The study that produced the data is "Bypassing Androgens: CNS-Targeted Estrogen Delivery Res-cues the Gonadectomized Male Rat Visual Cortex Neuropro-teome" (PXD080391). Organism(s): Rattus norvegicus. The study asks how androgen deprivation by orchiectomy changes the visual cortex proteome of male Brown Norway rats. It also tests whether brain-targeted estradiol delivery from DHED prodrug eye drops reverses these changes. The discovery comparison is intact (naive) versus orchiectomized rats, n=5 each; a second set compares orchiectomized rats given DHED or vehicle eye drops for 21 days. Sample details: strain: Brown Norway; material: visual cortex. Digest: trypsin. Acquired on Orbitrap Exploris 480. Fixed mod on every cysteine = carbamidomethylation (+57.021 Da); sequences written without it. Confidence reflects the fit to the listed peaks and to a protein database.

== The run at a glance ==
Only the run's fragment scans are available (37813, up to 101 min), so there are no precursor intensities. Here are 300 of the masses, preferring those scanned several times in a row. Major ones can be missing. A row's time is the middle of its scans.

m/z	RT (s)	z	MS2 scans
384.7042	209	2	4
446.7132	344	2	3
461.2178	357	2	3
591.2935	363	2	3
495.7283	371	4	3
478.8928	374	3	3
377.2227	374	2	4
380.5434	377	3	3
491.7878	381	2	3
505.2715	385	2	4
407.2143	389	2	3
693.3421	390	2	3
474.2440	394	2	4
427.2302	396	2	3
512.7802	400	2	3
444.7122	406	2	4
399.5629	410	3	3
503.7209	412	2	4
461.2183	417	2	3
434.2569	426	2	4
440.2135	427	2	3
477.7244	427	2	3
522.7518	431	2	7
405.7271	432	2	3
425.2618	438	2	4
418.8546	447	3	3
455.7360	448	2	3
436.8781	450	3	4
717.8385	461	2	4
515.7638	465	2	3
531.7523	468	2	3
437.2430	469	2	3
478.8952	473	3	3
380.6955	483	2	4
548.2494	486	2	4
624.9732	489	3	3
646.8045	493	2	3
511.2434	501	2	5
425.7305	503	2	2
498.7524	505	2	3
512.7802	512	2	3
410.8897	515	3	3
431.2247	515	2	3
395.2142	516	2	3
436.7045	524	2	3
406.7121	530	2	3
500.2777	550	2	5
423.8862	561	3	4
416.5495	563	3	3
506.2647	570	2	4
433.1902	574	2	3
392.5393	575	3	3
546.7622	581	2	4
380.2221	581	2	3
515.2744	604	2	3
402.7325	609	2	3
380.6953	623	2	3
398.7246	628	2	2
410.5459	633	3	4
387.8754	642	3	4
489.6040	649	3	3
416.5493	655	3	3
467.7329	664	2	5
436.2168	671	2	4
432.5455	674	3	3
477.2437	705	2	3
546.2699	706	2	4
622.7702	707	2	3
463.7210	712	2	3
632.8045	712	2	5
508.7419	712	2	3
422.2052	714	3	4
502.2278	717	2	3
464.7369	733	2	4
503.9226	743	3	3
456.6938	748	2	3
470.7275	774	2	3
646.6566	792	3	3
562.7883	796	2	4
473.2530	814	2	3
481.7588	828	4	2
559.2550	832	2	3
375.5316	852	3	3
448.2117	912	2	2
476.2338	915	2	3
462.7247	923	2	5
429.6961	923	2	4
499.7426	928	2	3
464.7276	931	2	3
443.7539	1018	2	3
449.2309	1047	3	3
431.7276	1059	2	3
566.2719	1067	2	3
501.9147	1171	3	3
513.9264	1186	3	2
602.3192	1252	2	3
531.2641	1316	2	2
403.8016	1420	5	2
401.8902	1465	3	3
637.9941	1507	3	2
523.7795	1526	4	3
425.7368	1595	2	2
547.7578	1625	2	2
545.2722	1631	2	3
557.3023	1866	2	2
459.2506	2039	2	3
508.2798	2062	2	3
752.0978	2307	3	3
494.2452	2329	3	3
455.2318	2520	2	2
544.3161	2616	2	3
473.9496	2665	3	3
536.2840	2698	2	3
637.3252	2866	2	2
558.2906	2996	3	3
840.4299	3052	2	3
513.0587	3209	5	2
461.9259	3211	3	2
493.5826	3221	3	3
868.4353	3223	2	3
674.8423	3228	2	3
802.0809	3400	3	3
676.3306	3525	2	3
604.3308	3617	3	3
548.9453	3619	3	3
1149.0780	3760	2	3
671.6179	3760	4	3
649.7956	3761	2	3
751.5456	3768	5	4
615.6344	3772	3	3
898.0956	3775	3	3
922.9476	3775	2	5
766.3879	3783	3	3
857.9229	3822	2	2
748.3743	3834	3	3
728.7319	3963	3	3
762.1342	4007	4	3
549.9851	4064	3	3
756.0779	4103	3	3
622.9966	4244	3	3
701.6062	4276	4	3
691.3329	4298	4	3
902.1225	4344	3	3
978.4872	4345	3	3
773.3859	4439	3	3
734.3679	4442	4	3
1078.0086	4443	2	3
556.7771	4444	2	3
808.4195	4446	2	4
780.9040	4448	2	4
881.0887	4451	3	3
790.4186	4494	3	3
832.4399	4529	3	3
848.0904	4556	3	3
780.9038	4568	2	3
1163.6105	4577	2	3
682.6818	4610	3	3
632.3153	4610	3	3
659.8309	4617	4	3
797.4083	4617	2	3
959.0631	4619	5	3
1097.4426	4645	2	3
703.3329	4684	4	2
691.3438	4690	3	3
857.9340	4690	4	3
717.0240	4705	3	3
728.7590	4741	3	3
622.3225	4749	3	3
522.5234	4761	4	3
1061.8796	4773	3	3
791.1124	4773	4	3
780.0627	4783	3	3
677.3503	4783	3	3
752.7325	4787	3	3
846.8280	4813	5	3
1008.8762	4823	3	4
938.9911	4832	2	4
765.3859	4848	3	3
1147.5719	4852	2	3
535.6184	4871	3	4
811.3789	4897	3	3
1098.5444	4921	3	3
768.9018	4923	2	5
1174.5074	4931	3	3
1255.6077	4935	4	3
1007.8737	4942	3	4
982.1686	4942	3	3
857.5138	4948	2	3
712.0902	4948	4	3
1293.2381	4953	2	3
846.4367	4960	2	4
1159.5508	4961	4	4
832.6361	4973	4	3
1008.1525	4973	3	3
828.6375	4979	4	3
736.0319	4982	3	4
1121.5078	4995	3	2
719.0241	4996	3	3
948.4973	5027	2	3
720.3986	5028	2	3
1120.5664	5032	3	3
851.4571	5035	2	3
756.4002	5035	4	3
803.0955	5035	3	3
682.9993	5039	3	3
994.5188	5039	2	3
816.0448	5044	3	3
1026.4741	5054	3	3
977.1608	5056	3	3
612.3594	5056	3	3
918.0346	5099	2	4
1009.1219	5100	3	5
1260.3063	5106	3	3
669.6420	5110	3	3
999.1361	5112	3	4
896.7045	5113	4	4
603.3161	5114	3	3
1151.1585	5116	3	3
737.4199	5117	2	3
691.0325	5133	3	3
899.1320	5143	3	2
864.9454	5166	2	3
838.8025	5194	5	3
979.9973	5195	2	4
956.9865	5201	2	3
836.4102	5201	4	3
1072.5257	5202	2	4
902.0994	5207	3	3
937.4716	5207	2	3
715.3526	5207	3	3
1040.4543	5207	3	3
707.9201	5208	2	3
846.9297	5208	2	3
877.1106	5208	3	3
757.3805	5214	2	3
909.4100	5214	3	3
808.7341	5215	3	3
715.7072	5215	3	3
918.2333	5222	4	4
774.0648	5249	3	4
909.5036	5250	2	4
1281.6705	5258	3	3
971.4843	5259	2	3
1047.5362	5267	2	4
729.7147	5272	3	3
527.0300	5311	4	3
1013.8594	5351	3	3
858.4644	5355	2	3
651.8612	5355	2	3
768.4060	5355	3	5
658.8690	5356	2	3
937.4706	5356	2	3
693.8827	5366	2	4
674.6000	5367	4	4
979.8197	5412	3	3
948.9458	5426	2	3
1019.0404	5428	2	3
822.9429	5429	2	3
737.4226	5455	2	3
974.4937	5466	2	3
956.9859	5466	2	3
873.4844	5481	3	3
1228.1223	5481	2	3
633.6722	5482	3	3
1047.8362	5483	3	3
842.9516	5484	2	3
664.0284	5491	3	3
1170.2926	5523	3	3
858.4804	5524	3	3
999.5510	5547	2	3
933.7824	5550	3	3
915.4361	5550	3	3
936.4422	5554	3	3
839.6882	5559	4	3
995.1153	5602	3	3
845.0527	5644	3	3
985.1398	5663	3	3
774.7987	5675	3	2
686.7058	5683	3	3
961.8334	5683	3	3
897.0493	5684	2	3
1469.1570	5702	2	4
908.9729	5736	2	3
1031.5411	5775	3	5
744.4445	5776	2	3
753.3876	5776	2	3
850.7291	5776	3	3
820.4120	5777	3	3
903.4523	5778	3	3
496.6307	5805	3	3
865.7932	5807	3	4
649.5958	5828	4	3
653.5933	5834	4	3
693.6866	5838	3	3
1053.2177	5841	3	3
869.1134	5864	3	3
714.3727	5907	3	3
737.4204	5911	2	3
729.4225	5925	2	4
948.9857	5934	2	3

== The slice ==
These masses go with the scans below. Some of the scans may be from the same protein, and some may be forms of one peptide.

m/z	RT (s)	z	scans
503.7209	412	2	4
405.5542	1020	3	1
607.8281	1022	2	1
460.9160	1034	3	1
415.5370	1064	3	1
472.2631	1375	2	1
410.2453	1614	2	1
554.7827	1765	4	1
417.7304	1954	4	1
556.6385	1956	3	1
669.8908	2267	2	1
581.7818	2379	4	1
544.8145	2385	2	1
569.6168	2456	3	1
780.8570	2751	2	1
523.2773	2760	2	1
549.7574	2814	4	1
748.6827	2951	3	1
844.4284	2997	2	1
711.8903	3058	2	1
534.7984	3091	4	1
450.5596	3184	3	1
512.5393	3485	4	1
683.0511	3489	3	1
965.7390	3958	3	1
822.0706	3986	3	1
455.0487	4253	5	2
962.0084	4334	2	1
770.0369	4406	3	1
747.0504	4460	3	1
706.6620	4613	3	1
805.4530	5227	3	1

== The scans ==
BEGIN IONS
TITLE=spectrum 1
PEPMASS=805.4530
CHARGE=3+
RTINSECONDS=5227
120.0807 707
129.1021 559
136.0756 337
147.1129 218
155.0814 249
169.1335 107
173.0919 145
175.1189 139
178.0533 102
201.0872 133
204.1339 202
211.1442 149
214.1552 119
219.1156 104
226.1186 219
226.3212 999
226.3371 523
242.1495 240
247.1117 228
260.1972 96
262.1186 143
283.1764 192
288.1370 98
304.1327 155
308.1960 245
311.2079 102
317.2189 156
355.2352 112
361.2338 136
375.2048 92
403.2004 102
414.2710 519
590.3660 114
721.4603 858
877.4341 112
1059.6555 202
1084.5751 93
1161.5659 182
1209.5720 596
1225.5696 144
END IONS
Ions assigned:
- 214.1552: a2
- 226.1186: internal PGA
- 242.1495: b2
- 260.1972: y2
- 283.1764: internal PGK
- 308.1960: internal LPP
- 317.2189: y3
- 355.2352: b3
- 361.2338: y7++
- 414.2710: y4
- 590.3660: internal PPLPGK
- 721.4603: y7
- 1059.6555: y11
ID: QILLGPNTGLSGGM[+15.9949]PGALPPLPGKI, probability 0.90

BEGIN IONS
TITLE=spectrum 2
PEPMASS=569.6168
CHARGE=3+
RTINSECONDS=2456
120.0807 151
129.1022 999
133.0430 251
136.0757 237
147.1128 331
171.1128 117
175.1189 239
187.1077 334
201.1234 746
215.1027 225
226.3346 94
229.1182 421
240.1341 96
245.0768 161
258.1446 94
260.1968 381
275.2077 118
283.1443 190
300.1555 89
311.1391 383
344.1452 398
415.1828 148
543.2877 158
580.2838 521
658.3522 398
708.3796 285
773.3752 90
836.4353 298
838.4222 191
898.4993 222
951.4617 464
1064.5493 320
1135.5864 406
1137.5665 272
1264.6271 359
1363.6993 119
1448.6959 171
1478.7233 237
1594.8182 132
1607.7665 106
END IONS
Ions assigned:
- 136.0757: immonium Y
- 175.1189: y1
- 187.1077: internal DV-CO
- 201.1234: a2
- 215.1027: internal DV
- 229.1182: b2
- 245.0768: internal ED
- 300.1555: internal VEA
- 344.1452: b3
- 415.1828: internal DVEA
- 580.2838: y5
- 708.3796: y6
- 836.4353: y7
- 951.4617: y8
- 1064.5493: y9
- 1135.5864: y10
- 1264.6271: y11
- 1363.6993: y12
- 1478.7233: y13
- 1607.7665: y14
ID: VEDVEALDQKGYNAR, probability 0.99

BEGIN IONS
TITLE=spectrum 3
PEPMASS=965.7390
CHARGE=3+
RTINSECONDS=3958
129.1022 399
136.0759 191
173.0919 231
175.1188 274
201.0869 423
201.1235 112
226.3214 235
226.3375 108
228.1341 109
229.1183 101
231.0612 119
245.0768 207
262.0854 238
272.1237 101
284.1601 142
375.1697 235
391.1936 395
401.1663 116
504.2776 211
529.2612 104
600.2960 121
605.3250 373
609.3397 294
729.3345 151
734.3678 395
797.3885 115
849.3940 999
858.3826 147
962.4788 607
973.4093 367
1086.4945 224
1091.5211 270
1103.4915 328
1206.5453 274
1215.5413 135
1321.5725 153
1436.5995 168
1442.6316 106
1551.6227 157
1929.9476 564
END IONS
Ions assigned:
- 173.0919: a2
- 175.1188: y1
- 201.0869: b2
- 201.1235: internal LS
- 229.1183: internal DL
- 231.0612: internal DD
- 245.0768: internal ED
- 272.1237: b3
- 391.1936: y3
- 401.1663: b4
- 504.2776: y4
- 529.2612: b5
- 600.2960: b6
- 605.3250: y5
- 729.3345: b7
- 734.3678: y6
- 849.3940: y7
- 858.3826: b8
- 962.4788: y8
- 973.4093: b9
- 1086.4945: b10
- 1091.5211: y9
- 1206.5453: y10
- 1215.5413: b11
- 1321.5725: y11
- 1436.5995: y12
- 1551.6227: y13
ID: AEAEKAEEDLEEDDDDELDETLSER, probability 0.99

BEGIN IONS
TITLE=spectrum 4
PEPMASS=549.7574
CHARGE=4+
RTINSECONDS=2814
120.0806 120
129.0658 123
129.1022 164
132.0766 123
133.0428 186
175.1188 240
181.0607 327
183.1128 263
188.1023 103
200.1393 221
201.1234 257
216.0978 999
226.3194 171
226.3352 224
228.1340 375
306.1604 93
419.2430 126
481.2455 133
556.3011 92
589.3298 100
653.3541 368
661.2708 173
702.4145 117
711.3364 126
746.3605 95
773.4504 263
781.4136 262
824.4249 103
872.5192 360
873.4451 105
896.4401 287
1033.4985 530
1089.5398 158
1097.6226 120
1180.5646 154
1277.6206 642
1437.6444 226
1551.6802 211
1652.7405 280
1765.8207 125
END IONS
Ions assigned:
- 120.0806: immonium F
- 133.0428: immonium C(cam)
- 175.1188: y1
- 188.1023: a2
- 216.0978: b2
- 306.1604: y2
- 419.2430: y3
- 556.3011: y4
- 653.3541: y5
- 781.4136: y6
- 896.4401: y7
- 1033.4985: y8
- 1180.5646: y9
- 1277.6206: y10
- 1437.6444: y11
- 1551.6802: y12
- 1652.7405: y13
- 1765.8207: y14
ID: SQTNLTNCPFHDQPHLMR, probability 0.99
Probable co-eluting peptide: VQVALGNIASK (2+), giving b2 228.1340, y6 589.3298, y7 702.4145, y8 773.4504, y9 872.5192

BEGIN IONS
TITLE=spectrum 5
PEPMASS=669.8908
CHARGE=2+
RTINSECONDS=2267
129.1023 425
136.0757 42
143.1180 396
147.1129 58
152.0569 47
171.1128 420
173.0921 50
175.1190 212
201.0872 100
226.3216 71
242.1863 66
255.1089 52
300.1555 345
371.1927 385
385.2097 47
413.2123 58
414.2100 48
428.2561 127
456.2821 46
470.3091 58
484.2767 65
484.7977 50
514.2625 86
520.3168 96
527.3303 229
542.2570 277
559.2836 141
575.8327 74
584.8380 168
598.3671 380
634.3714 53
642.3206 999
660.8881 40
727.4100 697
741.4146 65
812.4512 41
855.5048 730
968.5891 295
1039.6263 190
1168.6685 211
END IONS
Ions assigned:
- 143.1180: a2
- 171.1128: b2
- 173.0921: internal EA-CO
- 175.1190: y1
- 201.0872: internal EA
- 242.1863: internal LK
- 300.1555: b3
- 371.1927: b4
- 428.2561: y8++
- 456.2821: a5
- 470.3091: y4
- 484.2767: b5
- 484.7977: y9++
- 520.3168: y10++
- 527.3303: y5
- 575.8327: y11-H2O++
- 584.8380: y11++
- 598.3671: y6
- 634.3714: y12++
- 660.8881: prec-H2O++
- 727.4100: y7
- 741.4146: b7
- 812.4512: b8
- 855.5048: y8
- 968.5891: y9
- 1039.6263: y10
- 1168.6685: y11
ID: AVEALKEAGPVVR, probability 0.99

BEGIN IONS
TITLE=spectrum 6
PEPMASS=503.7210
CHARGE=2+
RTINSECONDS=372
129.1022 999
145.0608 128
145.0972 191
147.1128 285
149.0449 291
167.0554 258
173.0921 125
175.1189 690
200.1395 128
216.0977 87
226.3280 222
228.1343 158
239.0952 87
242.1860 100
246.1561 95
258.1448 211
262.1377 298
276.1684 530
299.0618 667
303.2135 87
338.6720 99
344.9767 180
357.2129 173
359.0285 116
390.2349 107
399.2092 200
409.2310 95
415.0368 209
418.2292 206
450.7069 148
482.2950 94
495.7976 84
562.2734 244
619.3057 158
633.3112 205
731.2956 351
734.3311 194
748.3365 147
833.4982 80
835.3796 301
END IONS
Ions assigned:
- 145.0608: b2
- 175.1189: y1
- 399.2092: y3
- 562.2734: y4
- 633.3112: y5
- 748.3365: y6
ID: GSNDAYHSR, probability 0.99
Probable co-eluting peptide: ATTDNSPSSK (2+), giving y1 147.1128, b2 173.0921, y4 418.2292, y6 619.3057, y7 734.3311, y8 835.3796

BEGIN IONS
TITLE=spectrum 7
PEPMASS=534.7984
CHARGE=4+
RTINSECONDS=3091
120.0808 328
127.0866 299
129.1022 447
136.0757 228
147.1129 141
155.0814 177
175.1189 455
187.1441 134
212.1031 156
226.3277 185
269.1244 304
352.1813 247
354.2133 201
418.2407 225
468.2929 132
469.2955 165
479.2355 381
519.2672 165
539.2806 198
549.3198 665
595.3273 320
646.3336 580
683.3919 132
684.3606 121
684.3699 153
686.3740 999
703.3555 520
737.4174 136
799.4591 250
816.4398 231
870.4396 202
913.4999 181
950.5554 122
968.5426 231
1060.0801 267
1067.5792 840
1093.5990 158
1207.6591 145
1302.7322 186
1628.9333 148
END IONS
Ions assigned:
- 136.0757: immonium Y
- 175.1189: y1
- 352.1813: y6++
- 418.2407: y3
- 539.2806: b9-NH3++
- 595.3273: b10-H2O++
- 646.3336: y5
- 703.3555: y6
- 737.4174: b13-NH3++
- 816.4398: y7
- 1207.6591: b10
- 1302.7322: b11-H2O
- 1628.9333: y14
ID: QEIHYARPVIILGPMKDR, probability 0.90

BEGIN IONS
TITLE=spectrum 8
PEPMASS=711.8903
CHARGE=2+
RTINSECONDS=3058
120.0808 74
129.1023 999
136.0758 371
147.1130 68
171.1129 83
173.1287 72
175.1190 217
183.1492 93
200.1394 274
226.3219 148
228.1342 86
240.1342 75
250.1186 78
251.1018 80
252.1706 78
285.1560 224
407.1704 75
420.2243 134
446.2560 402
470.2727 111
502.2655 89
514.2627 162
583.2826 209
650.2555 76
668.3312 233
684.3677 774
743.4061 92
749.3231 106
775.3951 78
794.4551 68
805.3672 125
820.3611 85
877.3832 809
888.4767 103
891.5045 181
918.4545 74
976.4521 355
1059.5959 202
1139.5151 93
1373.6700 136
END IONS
Ions assigned:
- 136.0758: immonium Y
- 173.1287: a2
- 175.1190: y1
- 446.2560: y8++
- 470.2727: y4
- 514.2627: b5-H2O
- 794.4551: y7
- 891.5045: y8
- 1059.5959: y10
ID: VTYPAPPQVPPTR, probability 0.90

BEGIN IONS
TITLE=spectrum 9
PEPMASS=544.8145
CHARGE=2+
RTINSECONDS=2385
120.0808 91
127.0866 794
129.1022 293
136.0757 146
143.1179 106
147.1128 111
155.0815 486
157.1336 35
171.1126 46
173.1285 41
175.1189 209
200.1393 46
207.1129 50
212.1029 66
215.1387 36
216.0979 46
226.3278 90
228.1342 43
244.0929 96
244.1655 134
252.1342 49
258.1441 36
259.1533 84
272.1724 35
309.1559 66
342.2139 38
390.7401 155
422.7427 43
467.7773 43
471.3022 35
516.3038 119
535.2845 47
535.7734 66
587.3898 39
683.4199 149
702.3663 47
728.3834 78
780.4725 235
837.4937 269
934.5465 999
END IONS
Ions assigned:
- 127.0866: a2
- 155.0815: b2
- 175.1189: y1
- 212.1029: internal PGG
- 252.1342: b3
- 309.1559: b4
- 342.2139: y7++
- 390.7401: y8++
- 467.7773: y10++
- 516.3038: y11++
- 683.4199: y7
- 780.4725: y8
- 837.4937: y9
- 934.5465: y10
ID: GPPGPPGGVVVR, probability 0.99

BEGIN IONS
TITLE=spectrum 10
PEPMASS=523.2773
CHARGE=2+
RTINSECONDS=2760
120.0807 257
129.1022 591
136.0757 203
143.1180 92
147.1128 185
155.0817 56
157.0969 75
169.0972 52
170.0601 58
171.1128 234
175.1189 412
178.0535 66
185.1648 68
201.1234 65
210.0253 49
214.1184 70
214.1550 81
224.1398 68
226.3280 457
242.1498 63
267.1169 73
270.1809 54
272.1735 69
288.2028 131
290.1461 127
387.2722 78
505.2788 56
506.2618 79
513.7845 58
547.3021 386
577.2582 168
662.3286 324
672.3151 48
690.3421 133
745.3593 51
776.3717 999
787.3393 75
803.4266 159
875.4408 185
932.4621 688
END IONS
Ions assigned:
- 129.1022: internal GV-CO
- 143.1180: a2
- 157.0969: internal GV
- 171.1128: b2
- 175.1189: y1
- 214.1184: internal VN
- 270.1809: b3
- 288.2028: y2
- 387.2722: y3
- 547.3021: y4
- 662.3286: y5
- 776.3717: y6
- 875.4408: y7
- 932.4621: y8
ID: LGVNDCVLR, probability 0.99

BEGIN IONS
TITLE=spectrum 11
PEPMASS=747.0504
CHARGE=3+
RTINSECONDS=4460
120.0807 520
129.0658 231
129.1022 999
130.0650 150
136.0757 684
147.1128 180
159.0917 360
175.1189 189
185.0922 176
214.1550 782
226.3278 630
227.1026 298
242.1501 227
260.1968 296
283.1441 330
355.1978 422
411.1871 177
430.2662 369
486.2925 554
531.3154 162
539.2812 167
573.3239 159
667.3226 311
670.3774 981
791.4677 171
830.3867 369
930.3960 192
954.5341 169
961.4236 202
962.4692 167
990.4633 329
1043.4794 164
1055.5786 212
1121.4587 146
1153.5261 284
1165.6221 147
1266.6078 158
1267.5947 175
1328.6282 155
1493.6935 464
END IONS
Ions assigned:
- 136.0757: immonium Y
- 159.0917: immonium W
- 214.1550: a2
- 242.1501: b2
- 260.1968: y2
- 355.1978: internal PEK
- 411.1871: internal PSPE
- 486.2925: y4
- 539.2812: internal PSPEK
- 573.3239: y5
- 670.3774: y6
- 1153.5261: b10-H2O
- 1266.6078: b11-H2O
- 1267.5947: b11-NH3
ID: QIIEDQSGHYIWVPSPEKL, probability 0.90

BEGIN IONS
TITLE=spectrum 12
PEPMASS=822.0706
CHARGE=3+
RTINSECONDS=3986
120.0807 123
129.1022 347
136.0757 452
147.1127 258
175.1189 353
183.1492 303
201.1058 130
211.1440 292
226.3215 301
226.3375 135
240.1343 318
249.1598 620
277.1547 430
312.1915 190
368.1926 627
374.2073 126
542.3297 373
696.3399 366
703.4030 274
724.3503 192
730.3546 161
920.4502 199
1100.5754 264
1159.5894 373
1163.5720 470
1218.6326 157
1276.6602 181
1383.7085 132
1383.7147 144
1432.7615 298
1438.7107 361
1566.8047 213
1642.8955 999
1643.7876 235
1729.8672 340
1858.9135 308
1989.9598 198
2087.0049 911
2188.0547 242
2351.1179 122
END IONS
Ions assigned:
- 136.0757: immonium Y
- 175.1189: y1
- 249.1598: a2
- 277.1547: b2
- 696.3399: y17+++
- 703.4030: y5
- 1438.7107: y12
- 1566.8047: y13
- 1729.8672: y14
- 1858.9135: y15
- 1989.9598: y16
- 2087.0049: y17
- 2188.0547: y18
- 2351.1179: y19
ID: IYTPMEYKGELASYDMQLRR, probability 0.99

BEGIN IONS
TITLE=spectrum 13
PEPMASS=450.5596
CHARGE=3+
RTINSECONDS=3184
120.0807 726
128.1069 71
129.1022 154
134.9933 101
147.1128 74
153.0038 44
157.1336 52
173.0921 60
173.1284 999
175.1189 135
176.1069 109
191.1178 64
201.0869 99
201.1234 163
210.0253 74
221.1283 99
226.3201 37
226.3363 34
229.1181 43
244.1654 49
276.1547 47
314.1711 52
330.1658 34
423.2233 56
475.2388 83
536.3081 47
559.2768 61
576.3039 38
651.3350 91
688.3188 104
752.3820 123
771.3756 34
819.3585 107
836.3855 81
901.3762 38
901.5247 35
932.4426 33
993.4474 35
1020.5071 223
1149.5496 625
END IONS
Ions assigned:
- 173.0921: internal EA-CO
- 173.1284: a2
- 175.1189: y1
- 201.0869: internal EA
- 201.1234: b2
- 314.1711: internal IEA
- 330.1658: b3
- 475.2388: y7++
- 559.2768: y4-NH3
- 576.3039: y4
- 688.3188: y5-NH3
- 819.3585: y6-NH3
- 836.3855: y6
- 932.4426: y7-NH3
- 1020.5071: y8
- 1149.5496: y9
ID: SIEALMEMNRR, probability 0.99

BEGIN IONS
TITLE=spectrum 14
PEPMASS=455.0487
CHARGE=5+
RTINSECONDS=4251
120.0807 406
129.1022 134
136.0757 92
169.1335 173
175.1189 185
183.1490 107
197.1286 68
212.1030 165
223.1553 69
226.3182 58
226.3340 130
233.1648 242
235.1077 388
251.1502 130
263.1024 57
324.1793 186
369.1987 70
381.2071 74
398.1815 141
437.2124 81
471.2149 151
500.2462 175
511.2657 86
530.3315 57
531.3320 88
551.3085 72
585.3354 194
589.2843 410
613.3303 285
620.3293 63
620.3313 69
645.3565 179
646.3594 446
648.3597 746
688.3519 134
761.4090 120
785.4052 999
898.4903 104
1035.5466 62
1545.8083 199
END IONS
Ions assigned:
- 136.0757: immonium Y
- 175.1189: y1
- 369.1987: y3
- 398.1815: internal PNW
- 500.2462: b5
- 511.2657: internal LPNW
- 585.3354: a6
- 589.2843: y5
- 613.3303: b6
- 688.3519: y6
- 761.4090: internal PNWLHL
- 785.4052: y7
- 898.4903: y8
- 1035.5466: y9
- 1545.8083: y13
ID: GKENALLPNWLHLPVGYHGR, probability 0.99

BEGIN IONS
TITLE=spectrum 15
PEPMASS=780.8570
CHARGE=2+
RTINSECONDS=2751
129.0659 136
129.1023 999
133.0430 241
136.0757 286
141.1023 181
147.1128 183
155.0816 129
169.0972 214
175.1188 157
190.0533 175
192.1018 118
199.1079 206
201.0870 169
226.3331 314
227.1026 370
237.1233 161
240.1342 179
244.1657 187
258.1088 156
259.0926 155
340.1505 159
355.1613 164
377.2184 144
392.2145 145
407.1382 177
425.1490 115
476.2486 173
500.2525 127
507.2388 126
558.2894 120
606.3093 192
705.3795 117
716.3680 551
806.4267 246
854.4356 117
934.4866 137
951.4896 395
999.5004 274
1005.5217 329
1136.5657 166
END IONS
Ions assigned:
- 129.1023: y1-H2O
- 133.0430: immonium C(cam)
- 136.0757: immonium Y
- 147.1128: y1
- 237.1233: a2
- 392.2145: y4
- 407.1382: b3-H2O
- 425.1490: b3
- 507.2388: y5
- 606.3093: y6
- 705.3795: y7
- 806.4267: y8
- 934.4866: y9
- 1005.5217: y10
- 1136.5657: y11
ID: YTCMAQTVVDGTSK, probability 0.99

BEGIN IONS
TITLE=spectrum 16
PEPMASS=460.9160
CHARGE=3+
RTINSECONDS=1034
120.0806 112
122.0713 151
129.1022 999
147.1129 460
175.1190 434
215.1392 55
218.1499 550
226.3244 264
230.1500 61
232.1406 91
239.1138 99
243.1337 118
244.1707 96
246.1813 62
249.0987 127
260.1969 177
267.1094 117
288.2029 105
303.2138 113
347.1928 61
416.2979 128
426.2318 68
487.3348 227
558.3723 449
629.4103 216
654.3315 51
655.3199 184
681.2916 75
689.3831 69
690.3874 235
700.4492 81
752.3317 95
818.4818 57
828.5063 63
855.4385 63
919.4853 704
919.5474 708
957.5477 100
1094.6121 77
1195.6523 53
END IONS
Ions assigned:
- 175.1190: y1
- 244.1707: y4++
- 303.2138: y2
- 416.2979: y3
- 487.3348: y4
- 558.3723: y5
- 629.4103: y6
- 681.2916: b6
- 700.4492: y7
- 752.3317: b7
- 828.5063: y8
- 957.5477: y9
- 1094.6121: y10
- 1195.6523: y11
ID: NATHEQAAAALKR, probability 0.99

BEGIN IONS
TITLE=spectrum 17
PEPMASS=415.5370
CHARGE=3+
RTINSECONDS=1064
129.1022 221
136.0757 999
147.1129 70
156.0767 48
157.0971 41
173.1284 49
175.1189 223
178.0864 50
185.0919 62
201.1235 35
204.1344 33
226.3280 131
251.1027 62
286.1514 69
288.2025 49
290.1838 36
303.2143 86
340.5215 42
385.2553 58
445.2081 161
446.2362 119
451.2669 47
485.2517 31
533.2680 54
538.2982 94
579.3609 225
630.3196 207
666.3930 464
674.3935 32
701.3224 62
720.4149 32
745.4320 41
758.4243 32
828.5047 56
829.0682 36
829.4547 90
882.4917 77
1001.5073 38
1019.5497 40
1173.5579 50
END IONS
Ions assigned:
- 175.1189: y1
- 758.4243: y7
- 1001.5073: y9
- 1173.5579: y11
ID: AGDNEAAADRVR, probability 0.90

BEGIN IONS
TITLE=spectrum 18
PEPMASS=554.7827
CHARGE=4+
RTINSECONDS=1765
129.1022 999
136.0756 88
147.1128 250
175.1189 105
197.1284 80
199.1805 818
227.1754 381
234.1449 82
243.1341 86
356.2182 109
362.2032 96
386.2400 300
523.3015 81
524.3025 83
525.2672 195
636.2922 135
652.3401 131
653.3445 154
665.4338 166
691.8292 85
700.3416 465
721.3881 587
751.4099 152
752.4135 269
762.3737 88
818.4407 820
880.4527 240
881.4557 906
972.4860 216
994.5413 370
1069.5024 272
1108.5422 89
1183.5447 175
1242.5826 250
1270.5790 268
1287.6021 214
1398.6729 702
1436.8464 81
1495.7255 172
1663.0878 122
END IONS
Ions assigned:
- 129.1022: y1-H2O
- 136.0756: immonium Y
- 147.1128: y1
- 234.1449: y2
- 362.2032: y4
- 525.2672: y5
- 721.3881: y7
- 818.4407: y8
- 1069.5024: b9
- 1183.5447: b10
- 1242.5826: a11
- 1270.5790: b11
- 1398.6729: b12
- 1495.7255: b13
ID: RPMGQMRPDNSKPPVYGASK, probability 0.90
Probable co-eluting peptide: LLEVEHPAAK (2+), giving b2 227.1754, b3 356.2182, y4 386.2400, y5 523.3015, y6 652.3401, y7 751.4099, y8 880.4527

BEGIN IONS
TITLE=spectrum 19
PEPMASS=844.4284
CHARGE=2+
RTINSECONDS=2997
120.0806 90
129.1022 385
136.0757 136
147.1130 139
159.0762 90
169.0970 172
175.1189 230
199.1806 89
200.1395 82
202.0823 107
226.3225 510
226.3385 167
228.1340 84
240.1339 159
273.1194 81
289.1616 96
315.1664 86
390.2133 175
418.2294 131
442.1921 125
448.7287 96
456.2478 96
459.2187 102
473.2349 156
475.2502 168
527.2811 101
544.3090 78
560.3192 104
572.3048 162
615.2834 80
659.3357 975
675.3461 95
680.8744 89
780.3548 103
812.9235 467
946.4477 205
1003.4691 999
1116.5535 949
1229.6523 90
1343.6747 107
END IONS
Ions assigned:
- 129.1022: y1-H2O
- 147.1130: y1
- 159.0762: internal SA
- 169.0970: b2-H2O
- 200.1395: internal NI-CO
- 202.0823: internal SN
- 228.1340: internal NI
- 240.1339: b3-H2O
- 273.1194: internal ASN
- 315.1664: internal SNI
- 418.2294: y4
- 442.1921: b5-NH3
- 459.2187: b5
- 475.2502: y5
- 544.3090: a6
- 572.3048: b6
- 659.3357: y7
- 946.4477: y10
- 1003.4691: y11
- 1116.5535: y12
- 1343.6747: y14
ID: VSASNILGTGEPSGPSSK, probability 0.99

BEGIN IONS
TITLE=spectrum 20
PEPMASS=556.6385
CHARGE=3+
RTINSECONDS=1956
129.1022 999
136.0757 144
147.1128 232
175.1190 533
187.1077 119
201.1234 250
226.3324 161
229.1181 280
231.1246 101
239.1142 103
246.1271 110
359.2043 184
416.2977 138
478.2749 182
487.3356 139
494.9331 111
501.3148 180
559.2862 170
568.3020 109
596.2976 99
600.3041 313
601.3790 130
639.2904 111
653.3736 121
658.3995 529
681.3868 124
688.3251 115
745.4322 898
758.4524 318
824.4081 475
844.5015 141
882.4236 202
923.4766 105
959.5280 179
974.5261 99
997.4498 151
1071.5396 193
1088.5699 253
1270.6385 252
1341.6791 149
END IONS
Ions assigned:
- 175.1190: y1
- 416.2977: y3
- 487.3356: y4
- 494.9331: y13+++
- 568.3020: a5
- 596.2976: b5
- 601.3790: y5
- 658.3995: y6
- 745.4322: y7
- 824.4081: b7
- 844.5015: y8
- 923.4766: b8
- 959.5280: y9
ID: GKHCILDVSGNAIKR, probability 0.98

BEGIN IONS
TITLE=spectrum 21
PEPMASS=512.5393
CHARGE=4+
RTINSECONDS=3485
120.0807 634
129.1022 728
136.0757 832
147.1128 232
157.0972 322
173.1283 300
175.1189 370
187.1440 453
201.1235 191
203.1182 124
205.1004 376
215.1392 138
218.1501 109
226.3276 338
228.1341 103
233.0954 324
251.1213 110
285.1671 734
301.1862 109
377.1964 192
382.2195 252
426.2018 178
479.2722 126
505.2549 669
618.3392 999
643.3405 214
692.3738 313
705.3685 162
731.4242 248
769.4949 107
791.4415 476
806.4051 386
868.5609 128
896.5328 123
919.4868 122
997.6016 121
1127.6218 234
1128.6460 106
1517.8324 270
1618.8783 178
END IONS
Ions assigned:
- 129.1022: y1-H2O
- 147.1128: y1
- 285.1671: b2
- 301.1862: y3
- 382.2195: b3
- 479.2722: b4
- 705.3685: b6
- 769.4949: y7
- 806.4051: b7
- 868.5609: y8
- 997.6016: y9
- 1128.6460: y10
- 1618.8783: b14
ID: RQPPPETIMEVNLLKGPK, probability 0.99
Probable co-eluting peptide: TKAVENYLIQMAR (3+), giving y1 175.1189, y3 377.1964, y4 505.2549, y5 618.3392, b6 643.3405, y6 731.4242, b8 919.4868

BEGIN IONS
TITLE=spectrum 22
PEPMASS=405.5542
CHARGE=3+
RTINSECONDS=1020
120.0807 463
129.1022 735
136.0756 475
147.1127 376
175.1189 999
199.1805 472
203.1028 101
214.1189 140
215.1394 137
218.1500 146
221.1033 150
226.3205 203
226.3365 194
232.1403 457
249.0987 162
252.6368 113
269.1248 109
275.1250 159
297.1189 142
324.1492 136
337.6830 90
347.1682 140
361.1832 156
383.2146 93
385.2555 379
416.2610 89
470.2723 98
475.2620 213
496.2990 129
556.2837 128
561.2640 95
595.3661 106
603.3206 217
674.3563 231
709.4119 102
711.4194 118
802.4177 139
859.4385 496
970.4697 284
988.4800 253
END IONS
Ions assigned:
- 175.1189: y1
- 199.1805: a2
- 232.1403: y2
- 337.6830: y6++
- 347.1682: y3
- 475.2620: y4
- 603.3206: y5
- 674.3563: y6
- 802.4177: y8
- 859.4385: y9
- 970.4697: y10-H2O
- 988.4800: y10
ID: IIEGGAAQKDGR, probability 0.99
Probable co-eluting peptide: VNVIHAR (2+), giving b2 214.1189, y3 383.2146, y4 496.2990, y5 595.3661, y6 709.4119

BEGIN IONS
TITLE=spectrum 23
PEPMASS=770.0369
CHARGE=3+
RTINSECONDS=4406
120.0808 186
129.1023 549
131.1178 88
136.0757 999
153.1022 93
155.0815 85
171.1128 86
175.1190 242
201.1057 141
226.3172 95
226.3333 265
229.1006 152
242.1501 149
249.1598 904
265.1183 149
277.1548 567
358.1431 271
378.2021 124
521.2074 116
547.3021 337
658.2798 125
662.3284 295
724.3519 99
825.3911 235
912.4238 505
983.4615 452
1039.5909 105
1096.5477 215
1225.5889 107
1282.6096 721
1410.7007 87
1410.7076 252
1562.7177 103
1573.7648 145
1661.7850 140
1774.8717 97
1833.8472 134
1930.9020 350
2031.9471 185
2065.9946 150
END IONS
Relative to scan 12, the neutral mass is about 156.10 Da lighter. The peaks in common include scan 12's b2 and y1. Moved by the same mass: that scan's y5 to 547.3021 (y4 here), y12 to 1282.6096 (y11 here), y13 to 1410.7076 (y12 here), y14 to 1573.7648 (y13 here), y16 to 1833.8472 (y15 here).
Ions assigned:
- 136.0757: immonium Y
- 175.1190: y1
- 201.1057: internal PM-CO
- 229.1006: internal PM
- 242.1501: internal QL
- 249.1598: a2
- 265.1183: internal YT
- 277.1548: b2
- 358.1431: internal PME
- 378.2021: b3
- 521.2074: internal PMEY
- 547.3021: y4
- 662.3284: y5
- 825.3911: y6
- 912.4238: y7
- 983.4615: y8
- 1096.5477: y9
- 1225.5889: y10
- 1282.6096: y11
- 1410.7076: y12
- 1573.7648: y13
- 1833.8472: y15
- 1930.9020: y16
- 2031.9471: y17
ID: IYTPMEYKGELASYDMQLR, probability 0.99

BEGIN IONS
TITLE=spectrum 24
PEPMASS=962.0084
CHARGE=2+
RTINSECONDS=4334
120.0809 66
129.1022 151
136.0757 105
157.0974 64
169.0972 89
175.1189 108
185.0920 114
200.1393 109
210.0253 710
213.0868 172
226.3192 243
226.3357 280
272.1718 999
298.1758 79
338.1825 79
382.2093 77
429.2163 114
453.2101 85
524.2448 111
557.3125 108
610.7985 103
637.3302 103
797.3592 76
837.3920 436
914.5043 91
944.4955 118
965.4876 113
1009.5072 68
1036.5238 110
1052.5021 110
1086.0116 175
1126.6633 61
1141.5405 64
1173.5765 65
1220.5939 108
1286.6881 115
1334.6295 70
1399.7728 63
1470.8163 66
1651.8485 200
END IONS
Ions assigned:
- 175.1189: y1
- 272.1718: y2
- 338.1825: b3
- 453.2101: b4
- 524.2448: b5
- 637.3302: b6
- 797.3592: b7
- 914.5043: y8
- 1009.5072: b9
- 1126.6633: y10
- 1286.6881: y11
- 1399.7728: y12
- 1470.8163: y13
- 1651.8485: b15
ID: SLHDALCVLAQTVKDPR, probability 0.99

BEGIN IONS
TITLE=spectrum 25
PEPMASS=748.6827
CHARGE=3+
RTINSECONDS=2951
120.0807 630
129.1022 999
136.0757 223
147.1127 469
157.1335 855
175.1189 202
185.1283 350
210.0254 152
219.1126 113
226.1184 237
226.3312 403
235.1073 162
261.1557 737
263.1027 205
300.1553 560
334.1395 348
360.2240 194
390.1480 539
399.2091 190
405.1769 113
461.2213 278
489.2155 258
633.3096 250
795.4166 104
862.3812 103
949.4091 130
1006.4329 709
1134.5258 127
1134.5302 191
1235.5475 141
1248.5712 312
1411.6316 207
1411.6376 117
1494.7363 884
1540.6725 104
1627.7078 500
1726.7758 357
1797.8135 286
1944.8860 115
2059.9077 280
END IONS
Against scan 6, this peptide measures about 1237.60 Da heavier. Recurring here: that scan's y1, y3 and y5.
Ions assigned:
- 120.0807: immonium F
- 136.0757: immonium Y
- 157.1335: a2
- 175.1189: y1
- 185.1283: b2
- 219.1126: internal FA
- 235.1073: internal AY
- 263.1027: internal DF
- 300.1553: b3
- 334.1395: internal DFA
- 399.2091: y3
- 633.3096: y5
- 862.3812: y7
- 949.4091: y8
- 1006.4329: y9
- 1134.5302: y10
- 1248.5712: y11
- 1411.6376: y12
- 1540.6725: y13
- 1627.7078: y14
- 1726.7758: y15
- 1797.8135: y16
- 1944.8860: y17
- 2059.9077: y18
ID: ALDFAVSEYNKGSNDAYHSR, probability 0.99

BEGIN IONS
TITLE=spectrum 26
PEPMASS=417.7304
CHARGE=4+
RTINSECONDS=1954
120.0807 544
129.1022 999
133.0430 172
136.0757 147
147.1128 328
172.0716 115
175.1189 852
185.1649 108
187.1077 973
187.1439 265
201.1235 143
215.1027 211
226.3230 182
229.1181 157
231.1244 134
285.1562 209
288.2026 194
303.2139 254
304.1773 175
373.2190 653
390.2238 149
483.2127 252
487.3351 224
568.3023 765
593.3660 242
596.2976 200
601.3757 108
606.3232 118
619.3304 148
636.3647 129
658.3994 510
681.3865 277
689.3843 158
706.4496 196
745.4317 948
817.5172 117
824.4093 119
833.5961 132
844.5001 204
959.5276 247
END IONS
Same neutral mass as scan 20, in a different charge state and at about the same time. Shared peaks include that scan's b7, y1, y4, y5, y6, y7, y8 and y9.
Ions assigned:
- 133.0430: immonium C(cam)
- 175.1189: y1
- 303.2139: y2
- 373.2190: y7++
- 483.2127: b4
- 487.3351: y4
- 568.3023: a5
- 596.2976: b5
- 601.3757: y5
- 658.3994: y6
- 745.4317: y7
- 824.4093: b7
- 844.5001: y8
- 959.5276: y9
ID: GKHCILDVSGNAIKR, probability 0.99

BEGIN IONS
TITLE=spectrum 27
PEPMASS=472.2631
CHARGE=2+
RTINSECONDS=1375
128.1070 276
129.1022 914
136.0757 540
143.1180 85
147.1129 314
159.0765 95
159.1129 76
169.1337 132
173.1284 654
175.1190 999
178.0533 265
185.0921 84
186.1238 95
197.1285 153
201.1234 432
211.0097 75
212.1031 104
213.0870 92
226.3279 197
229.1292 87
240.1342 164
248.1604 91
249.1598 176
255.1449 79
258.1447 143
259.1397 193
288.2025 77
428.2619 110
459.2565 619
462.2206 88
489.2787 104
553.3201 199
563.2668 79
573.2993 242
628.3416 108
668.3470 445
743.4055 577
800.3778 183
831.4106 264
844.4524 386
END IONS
Ions assigned:
- 129.1022: y1-H2O
- 147.1129: y1
- 173.1284: a2
- 201.1234: b2
- 240.1342: b3-H2O
- 248.1604: y2
- 258.1447: b3
- 459.2565: y4
- 573.2993: y5
- 743.4055: y7
- 844.4524: y8
ID: VTGLNPNTK, probability 0.99

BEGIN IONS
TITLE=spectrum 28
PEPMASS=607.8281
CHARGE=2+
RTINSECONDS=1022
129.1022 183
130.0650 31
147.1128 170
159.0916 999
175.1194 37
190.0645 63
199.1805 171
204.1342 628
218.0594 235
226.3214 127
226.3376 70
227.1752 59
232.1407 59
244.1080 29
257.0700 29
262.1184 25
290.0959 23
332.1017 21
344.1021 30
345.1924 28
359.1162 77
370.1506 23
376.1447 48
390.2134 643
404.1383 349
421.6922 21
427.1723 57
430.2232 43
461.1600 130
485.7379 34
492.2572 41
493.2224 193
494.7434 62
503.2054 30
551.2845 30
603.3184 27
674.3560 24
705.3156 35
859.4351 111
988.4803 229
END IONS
The same neutral mass as scan 22, at another charge and at about the same time. Shared peaks include scan 22's y1, y2, y5, y6, y9 and y10.
Ions assigned:
- 175.1194: y1
- 199.1805: a2
- 227.1752: b2
- 232.1407: y2
- 430.2232: y9++
- 485.7379: y10-H2O++
- 492.2572: b10++
- 494.7434: y10++
- 551.2845: y11++
- 603.3184: y5
- 674.3560: y6
- 859.4351: y9
- 988.4803: y10
ID: IIEGGAAQKDGR, probability 0.99

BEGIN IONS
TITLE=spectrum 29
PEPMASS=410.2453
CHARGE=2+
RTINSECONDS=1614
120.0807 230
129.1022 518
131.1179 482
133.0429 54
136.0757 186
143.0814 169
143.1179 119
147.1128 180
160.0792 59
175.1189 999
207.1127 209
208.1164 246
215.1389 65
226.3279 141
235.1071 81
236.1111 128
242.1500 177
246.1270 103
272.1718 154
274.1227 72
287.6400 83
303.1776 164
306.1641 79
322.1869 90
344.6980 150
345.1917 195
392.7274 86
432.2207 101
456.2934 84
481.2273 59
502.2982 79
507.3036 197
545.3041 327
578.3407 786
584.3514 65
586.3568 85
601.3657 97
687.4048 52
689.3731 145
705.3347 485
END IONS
Ions assigned:
- 120.0807: immonium F
- 175.1189: y1
- 242.1500: b2
- 322.1869: y2
- 345.1917: y6-NH3++
- 578.3407: y5
- 689.3731: y6-NH3
ID: LQGAKFR, probability 0.75

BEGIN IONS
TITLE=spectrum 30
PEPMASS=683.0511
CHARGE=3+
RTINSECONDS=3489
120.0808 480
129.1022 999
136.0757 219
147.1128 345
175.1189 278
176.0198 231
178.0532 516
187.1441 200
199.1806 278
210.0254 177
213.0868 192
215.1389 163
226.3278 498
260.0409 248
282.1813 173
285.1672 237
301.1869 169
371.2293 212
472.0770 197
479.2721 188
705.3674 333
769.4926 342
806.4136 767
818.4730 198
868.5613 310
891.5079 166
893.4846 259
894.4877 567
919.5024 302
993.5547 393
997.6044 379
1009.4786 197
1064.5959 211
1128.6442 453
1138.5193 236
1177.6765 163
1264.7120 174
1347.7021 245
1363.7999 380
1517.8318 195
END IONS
The same neutral mass as scan 21, in a different charge state and at about the same time. The peaks in common include that scan's b6, b7, y1, y3, y7, y8, y9 and y10.
Ions assigned:
- 129.1022: y1-H2O
- 147.1128: y1
- 285.1672: b2
- 301.1869: y3
- 479.2721: b4
- 705.3674: b6
- 769.4926: y7
- 806.4136: b7
- 868.5613: y8
- 891.5079: a8
- 893.4846: b16-H2O++
- 919.5024: b8
- 997.6044: y9
- 1128.6442: y10
ID: RQPPPETIMEVNLLKGPK, probability 0.99

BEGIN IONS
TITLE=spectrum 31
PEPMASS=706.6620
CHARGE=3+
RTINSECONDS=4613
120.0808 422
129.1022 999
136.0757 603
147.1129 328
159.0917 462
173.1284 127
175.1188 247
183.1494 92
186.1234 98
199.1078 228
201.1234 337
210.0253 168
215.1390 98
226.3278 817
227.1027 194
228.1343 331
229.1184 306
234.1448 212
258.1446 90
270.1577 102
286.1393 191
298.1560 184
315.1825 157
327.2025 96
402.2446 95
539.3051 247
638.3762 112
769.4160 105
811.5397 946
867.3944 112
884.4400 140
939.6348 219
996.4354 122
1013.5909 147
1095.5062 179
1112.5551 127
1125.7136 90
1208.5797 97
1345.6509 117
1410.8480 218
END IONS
Ions assigned:
- 129.1022: y1-H2O
- 147.1129: y1
- 201.1234: a2
- 229.1184: b2
- 234.1448: y2
- 867.3944: y7
- 996.4354: y8
- 1095.5062: y9
- 1208.5797: y10
- 1345.6509: y11
ID: LDTAEDQHLVEMEEMLSK, probability 0.90
Probable co-eluting peptide: DGIWKPTLVILR (2+), giving y1 175.1188, b3 286.1393, y7 811.5397, y8 939.6348, y9 1125.7136

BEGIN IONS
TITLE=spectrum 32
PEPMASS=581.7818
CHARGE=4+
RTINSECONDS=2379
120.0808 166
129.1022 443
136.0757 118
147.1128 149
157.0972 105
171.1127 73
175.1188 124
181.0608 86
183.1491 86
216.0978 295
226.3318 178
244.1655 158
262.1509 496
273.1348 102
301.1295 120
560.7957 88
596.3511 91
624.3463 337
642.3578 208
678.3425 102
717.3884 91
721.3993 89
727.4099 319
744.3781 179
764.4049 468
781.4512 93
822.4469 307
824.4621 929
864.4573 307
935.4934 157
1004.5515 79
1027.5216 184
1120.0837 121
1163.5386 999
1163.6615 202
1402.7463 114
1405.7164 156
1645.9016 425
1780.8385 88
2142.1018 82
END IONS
Against scan 4, this peptide measures about 128.10 Da heavier. Shared peaks include that scan's b2. Moved by the same mass: that scan's y5 to 781.4512 (y6 here), y10 to 1405.7164 (y11 here), y13 to 1780.8385 (y14 here).
Ions assigned:
- 120.0808: immonium F
- 129.1022: y1-H2O
- 147.1128: y1
- 216.0978: b2
- 781.4512: y6
- 1405.7164: y11
- 1780.8385: y14
ID: SQTNLTNCPFHDQPHLMRK, probability 0.90

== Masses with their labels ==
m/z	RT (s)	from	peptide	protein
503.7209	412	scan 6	GSNDAYHSR	Cst3
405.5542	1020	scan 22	IIEGGAAQKDGR	Dlg3
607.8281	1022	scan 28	IIEGGAAQKDGR	Dlg3
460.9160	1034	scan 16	NATHEQAAAALKR	Dlg3
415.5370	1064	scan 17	AGDNEAAADRVR	Cntn2
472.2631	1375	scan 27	VTGLNPNTK	Cntn2
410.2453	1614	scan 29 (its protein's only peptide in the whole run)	LQGAKFR (uncertain)	Slc25a17, if the peptide is right (rests on one peptide)
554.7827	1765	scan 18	RPMGQMRPDNSKPPVYGASK	Fah
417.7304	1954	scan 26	GKHCILDVSGNAIKR	Dlg3 (or a close relative)
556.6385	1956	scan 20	GKHCILDVSGNAIKR	Dlg3 (or a close relative)
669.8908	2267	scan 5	AVEALKEAGPVVR	Dlg3
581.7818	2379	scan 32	SQTNLTNCPFHDQPHLMRK	Cst3
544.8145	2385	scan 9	GPPGPPGGVVVR	Cntn2
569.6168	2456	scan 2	VEDVEALDQKGYNAR	a variant or close relative of Pygb
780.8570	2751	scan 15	YTCMAQTVVDGTSK	Cntn2
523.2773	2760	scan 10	LGVNDCVLR	Dlg3
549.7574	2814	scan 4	SQTNLTNCPFHDQPHLMR	Cst3
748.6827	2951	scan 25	ALDFAVSEYNKGSNDAYHSR	Cst3
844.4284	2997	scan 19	VSASNILGTGEPSGPSSK	Cntn2
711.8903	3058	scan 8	VTYPAPPQVPPTR	Dlg3
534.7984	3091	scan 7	QEIHYARPVIILGPMKDR	Dlg3
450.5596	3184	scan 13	SIEALMEMNRR	Dlg3
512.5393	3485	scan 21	RQPPPETIMEVNLLKGPK	Dlg3
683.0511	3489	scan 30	RQPPPETIMEVNLLKGPK	Dlg3
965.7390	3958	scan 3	AEAEKAEEDLEEDDDDELDETLSER	Tomm22
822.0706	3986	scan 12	IYTPMEYKGELASYDMQLRR	Idh3B
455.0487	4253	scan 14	GKENALLPNWLHLPVGYHGR	Fah
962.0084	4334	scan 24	SLHDALCVLAQTVKDPR	Cct2
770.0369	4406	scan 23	IYTPMEYKGELASYDMQLR	Idh3B
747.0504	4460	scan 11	QIIEDQSGHYIWVPSPEKL	Dlg3
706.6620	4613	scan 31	LDTAEDQHLVEMEEMLSK	Clip1
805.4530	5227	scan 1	QILLGPNTGLSGGM[+15.9949]PGALPPLPGKI	Tomm22

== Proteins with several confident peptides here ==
- Scans 1 and 3: 2 peptides of Mitochondrial import receptor subunit TOM22 homolog (Tomm22, Q75Q41). These scans cover residues 23-47 and 118-142 of its 142 residues.
- Scans 4, 6, 25 and 32: 4 peptides of Cystatin-C (Cst3, P14841). These scans cover residues 46-65 and 96-114 of its 140 residues.
- Scans 5, 7, 8, 10, 11, 13, 16, 20, 21, 22, 26, 28 and 30: 10 peptides of Disks large homolog 3 (Dlg3, Q62936). These scans cover residues 195-203, 217-229, 235-252, 278-289, 372-384, 460-472, 654-671, 748-762, 779-789 and 831-849 of its 849 residues. 1 of the peptides could also come from a close relative.
- Scans 9, 15, 17, 19 and 27: 5 peptides of Contactin-2 (Cntn2, P22063). These scans cover residues 587-600, 608-619, 687-704, 856-867 and 877-885 of its 1040 residues.
- Scans 12 and 23: 2 peptides of Isocitrate dehydrogenase [NAD] subunit beta, mitochondrial (Idh3B, Q68FX0). These scans cover residues 115-134 of its 385 residues.
- Scans 14 and 18: 2 peptides of Fumarylacetoacetase (Fah, P25093). These scans cover residues 143-162 and 175-194 of its 419 residues.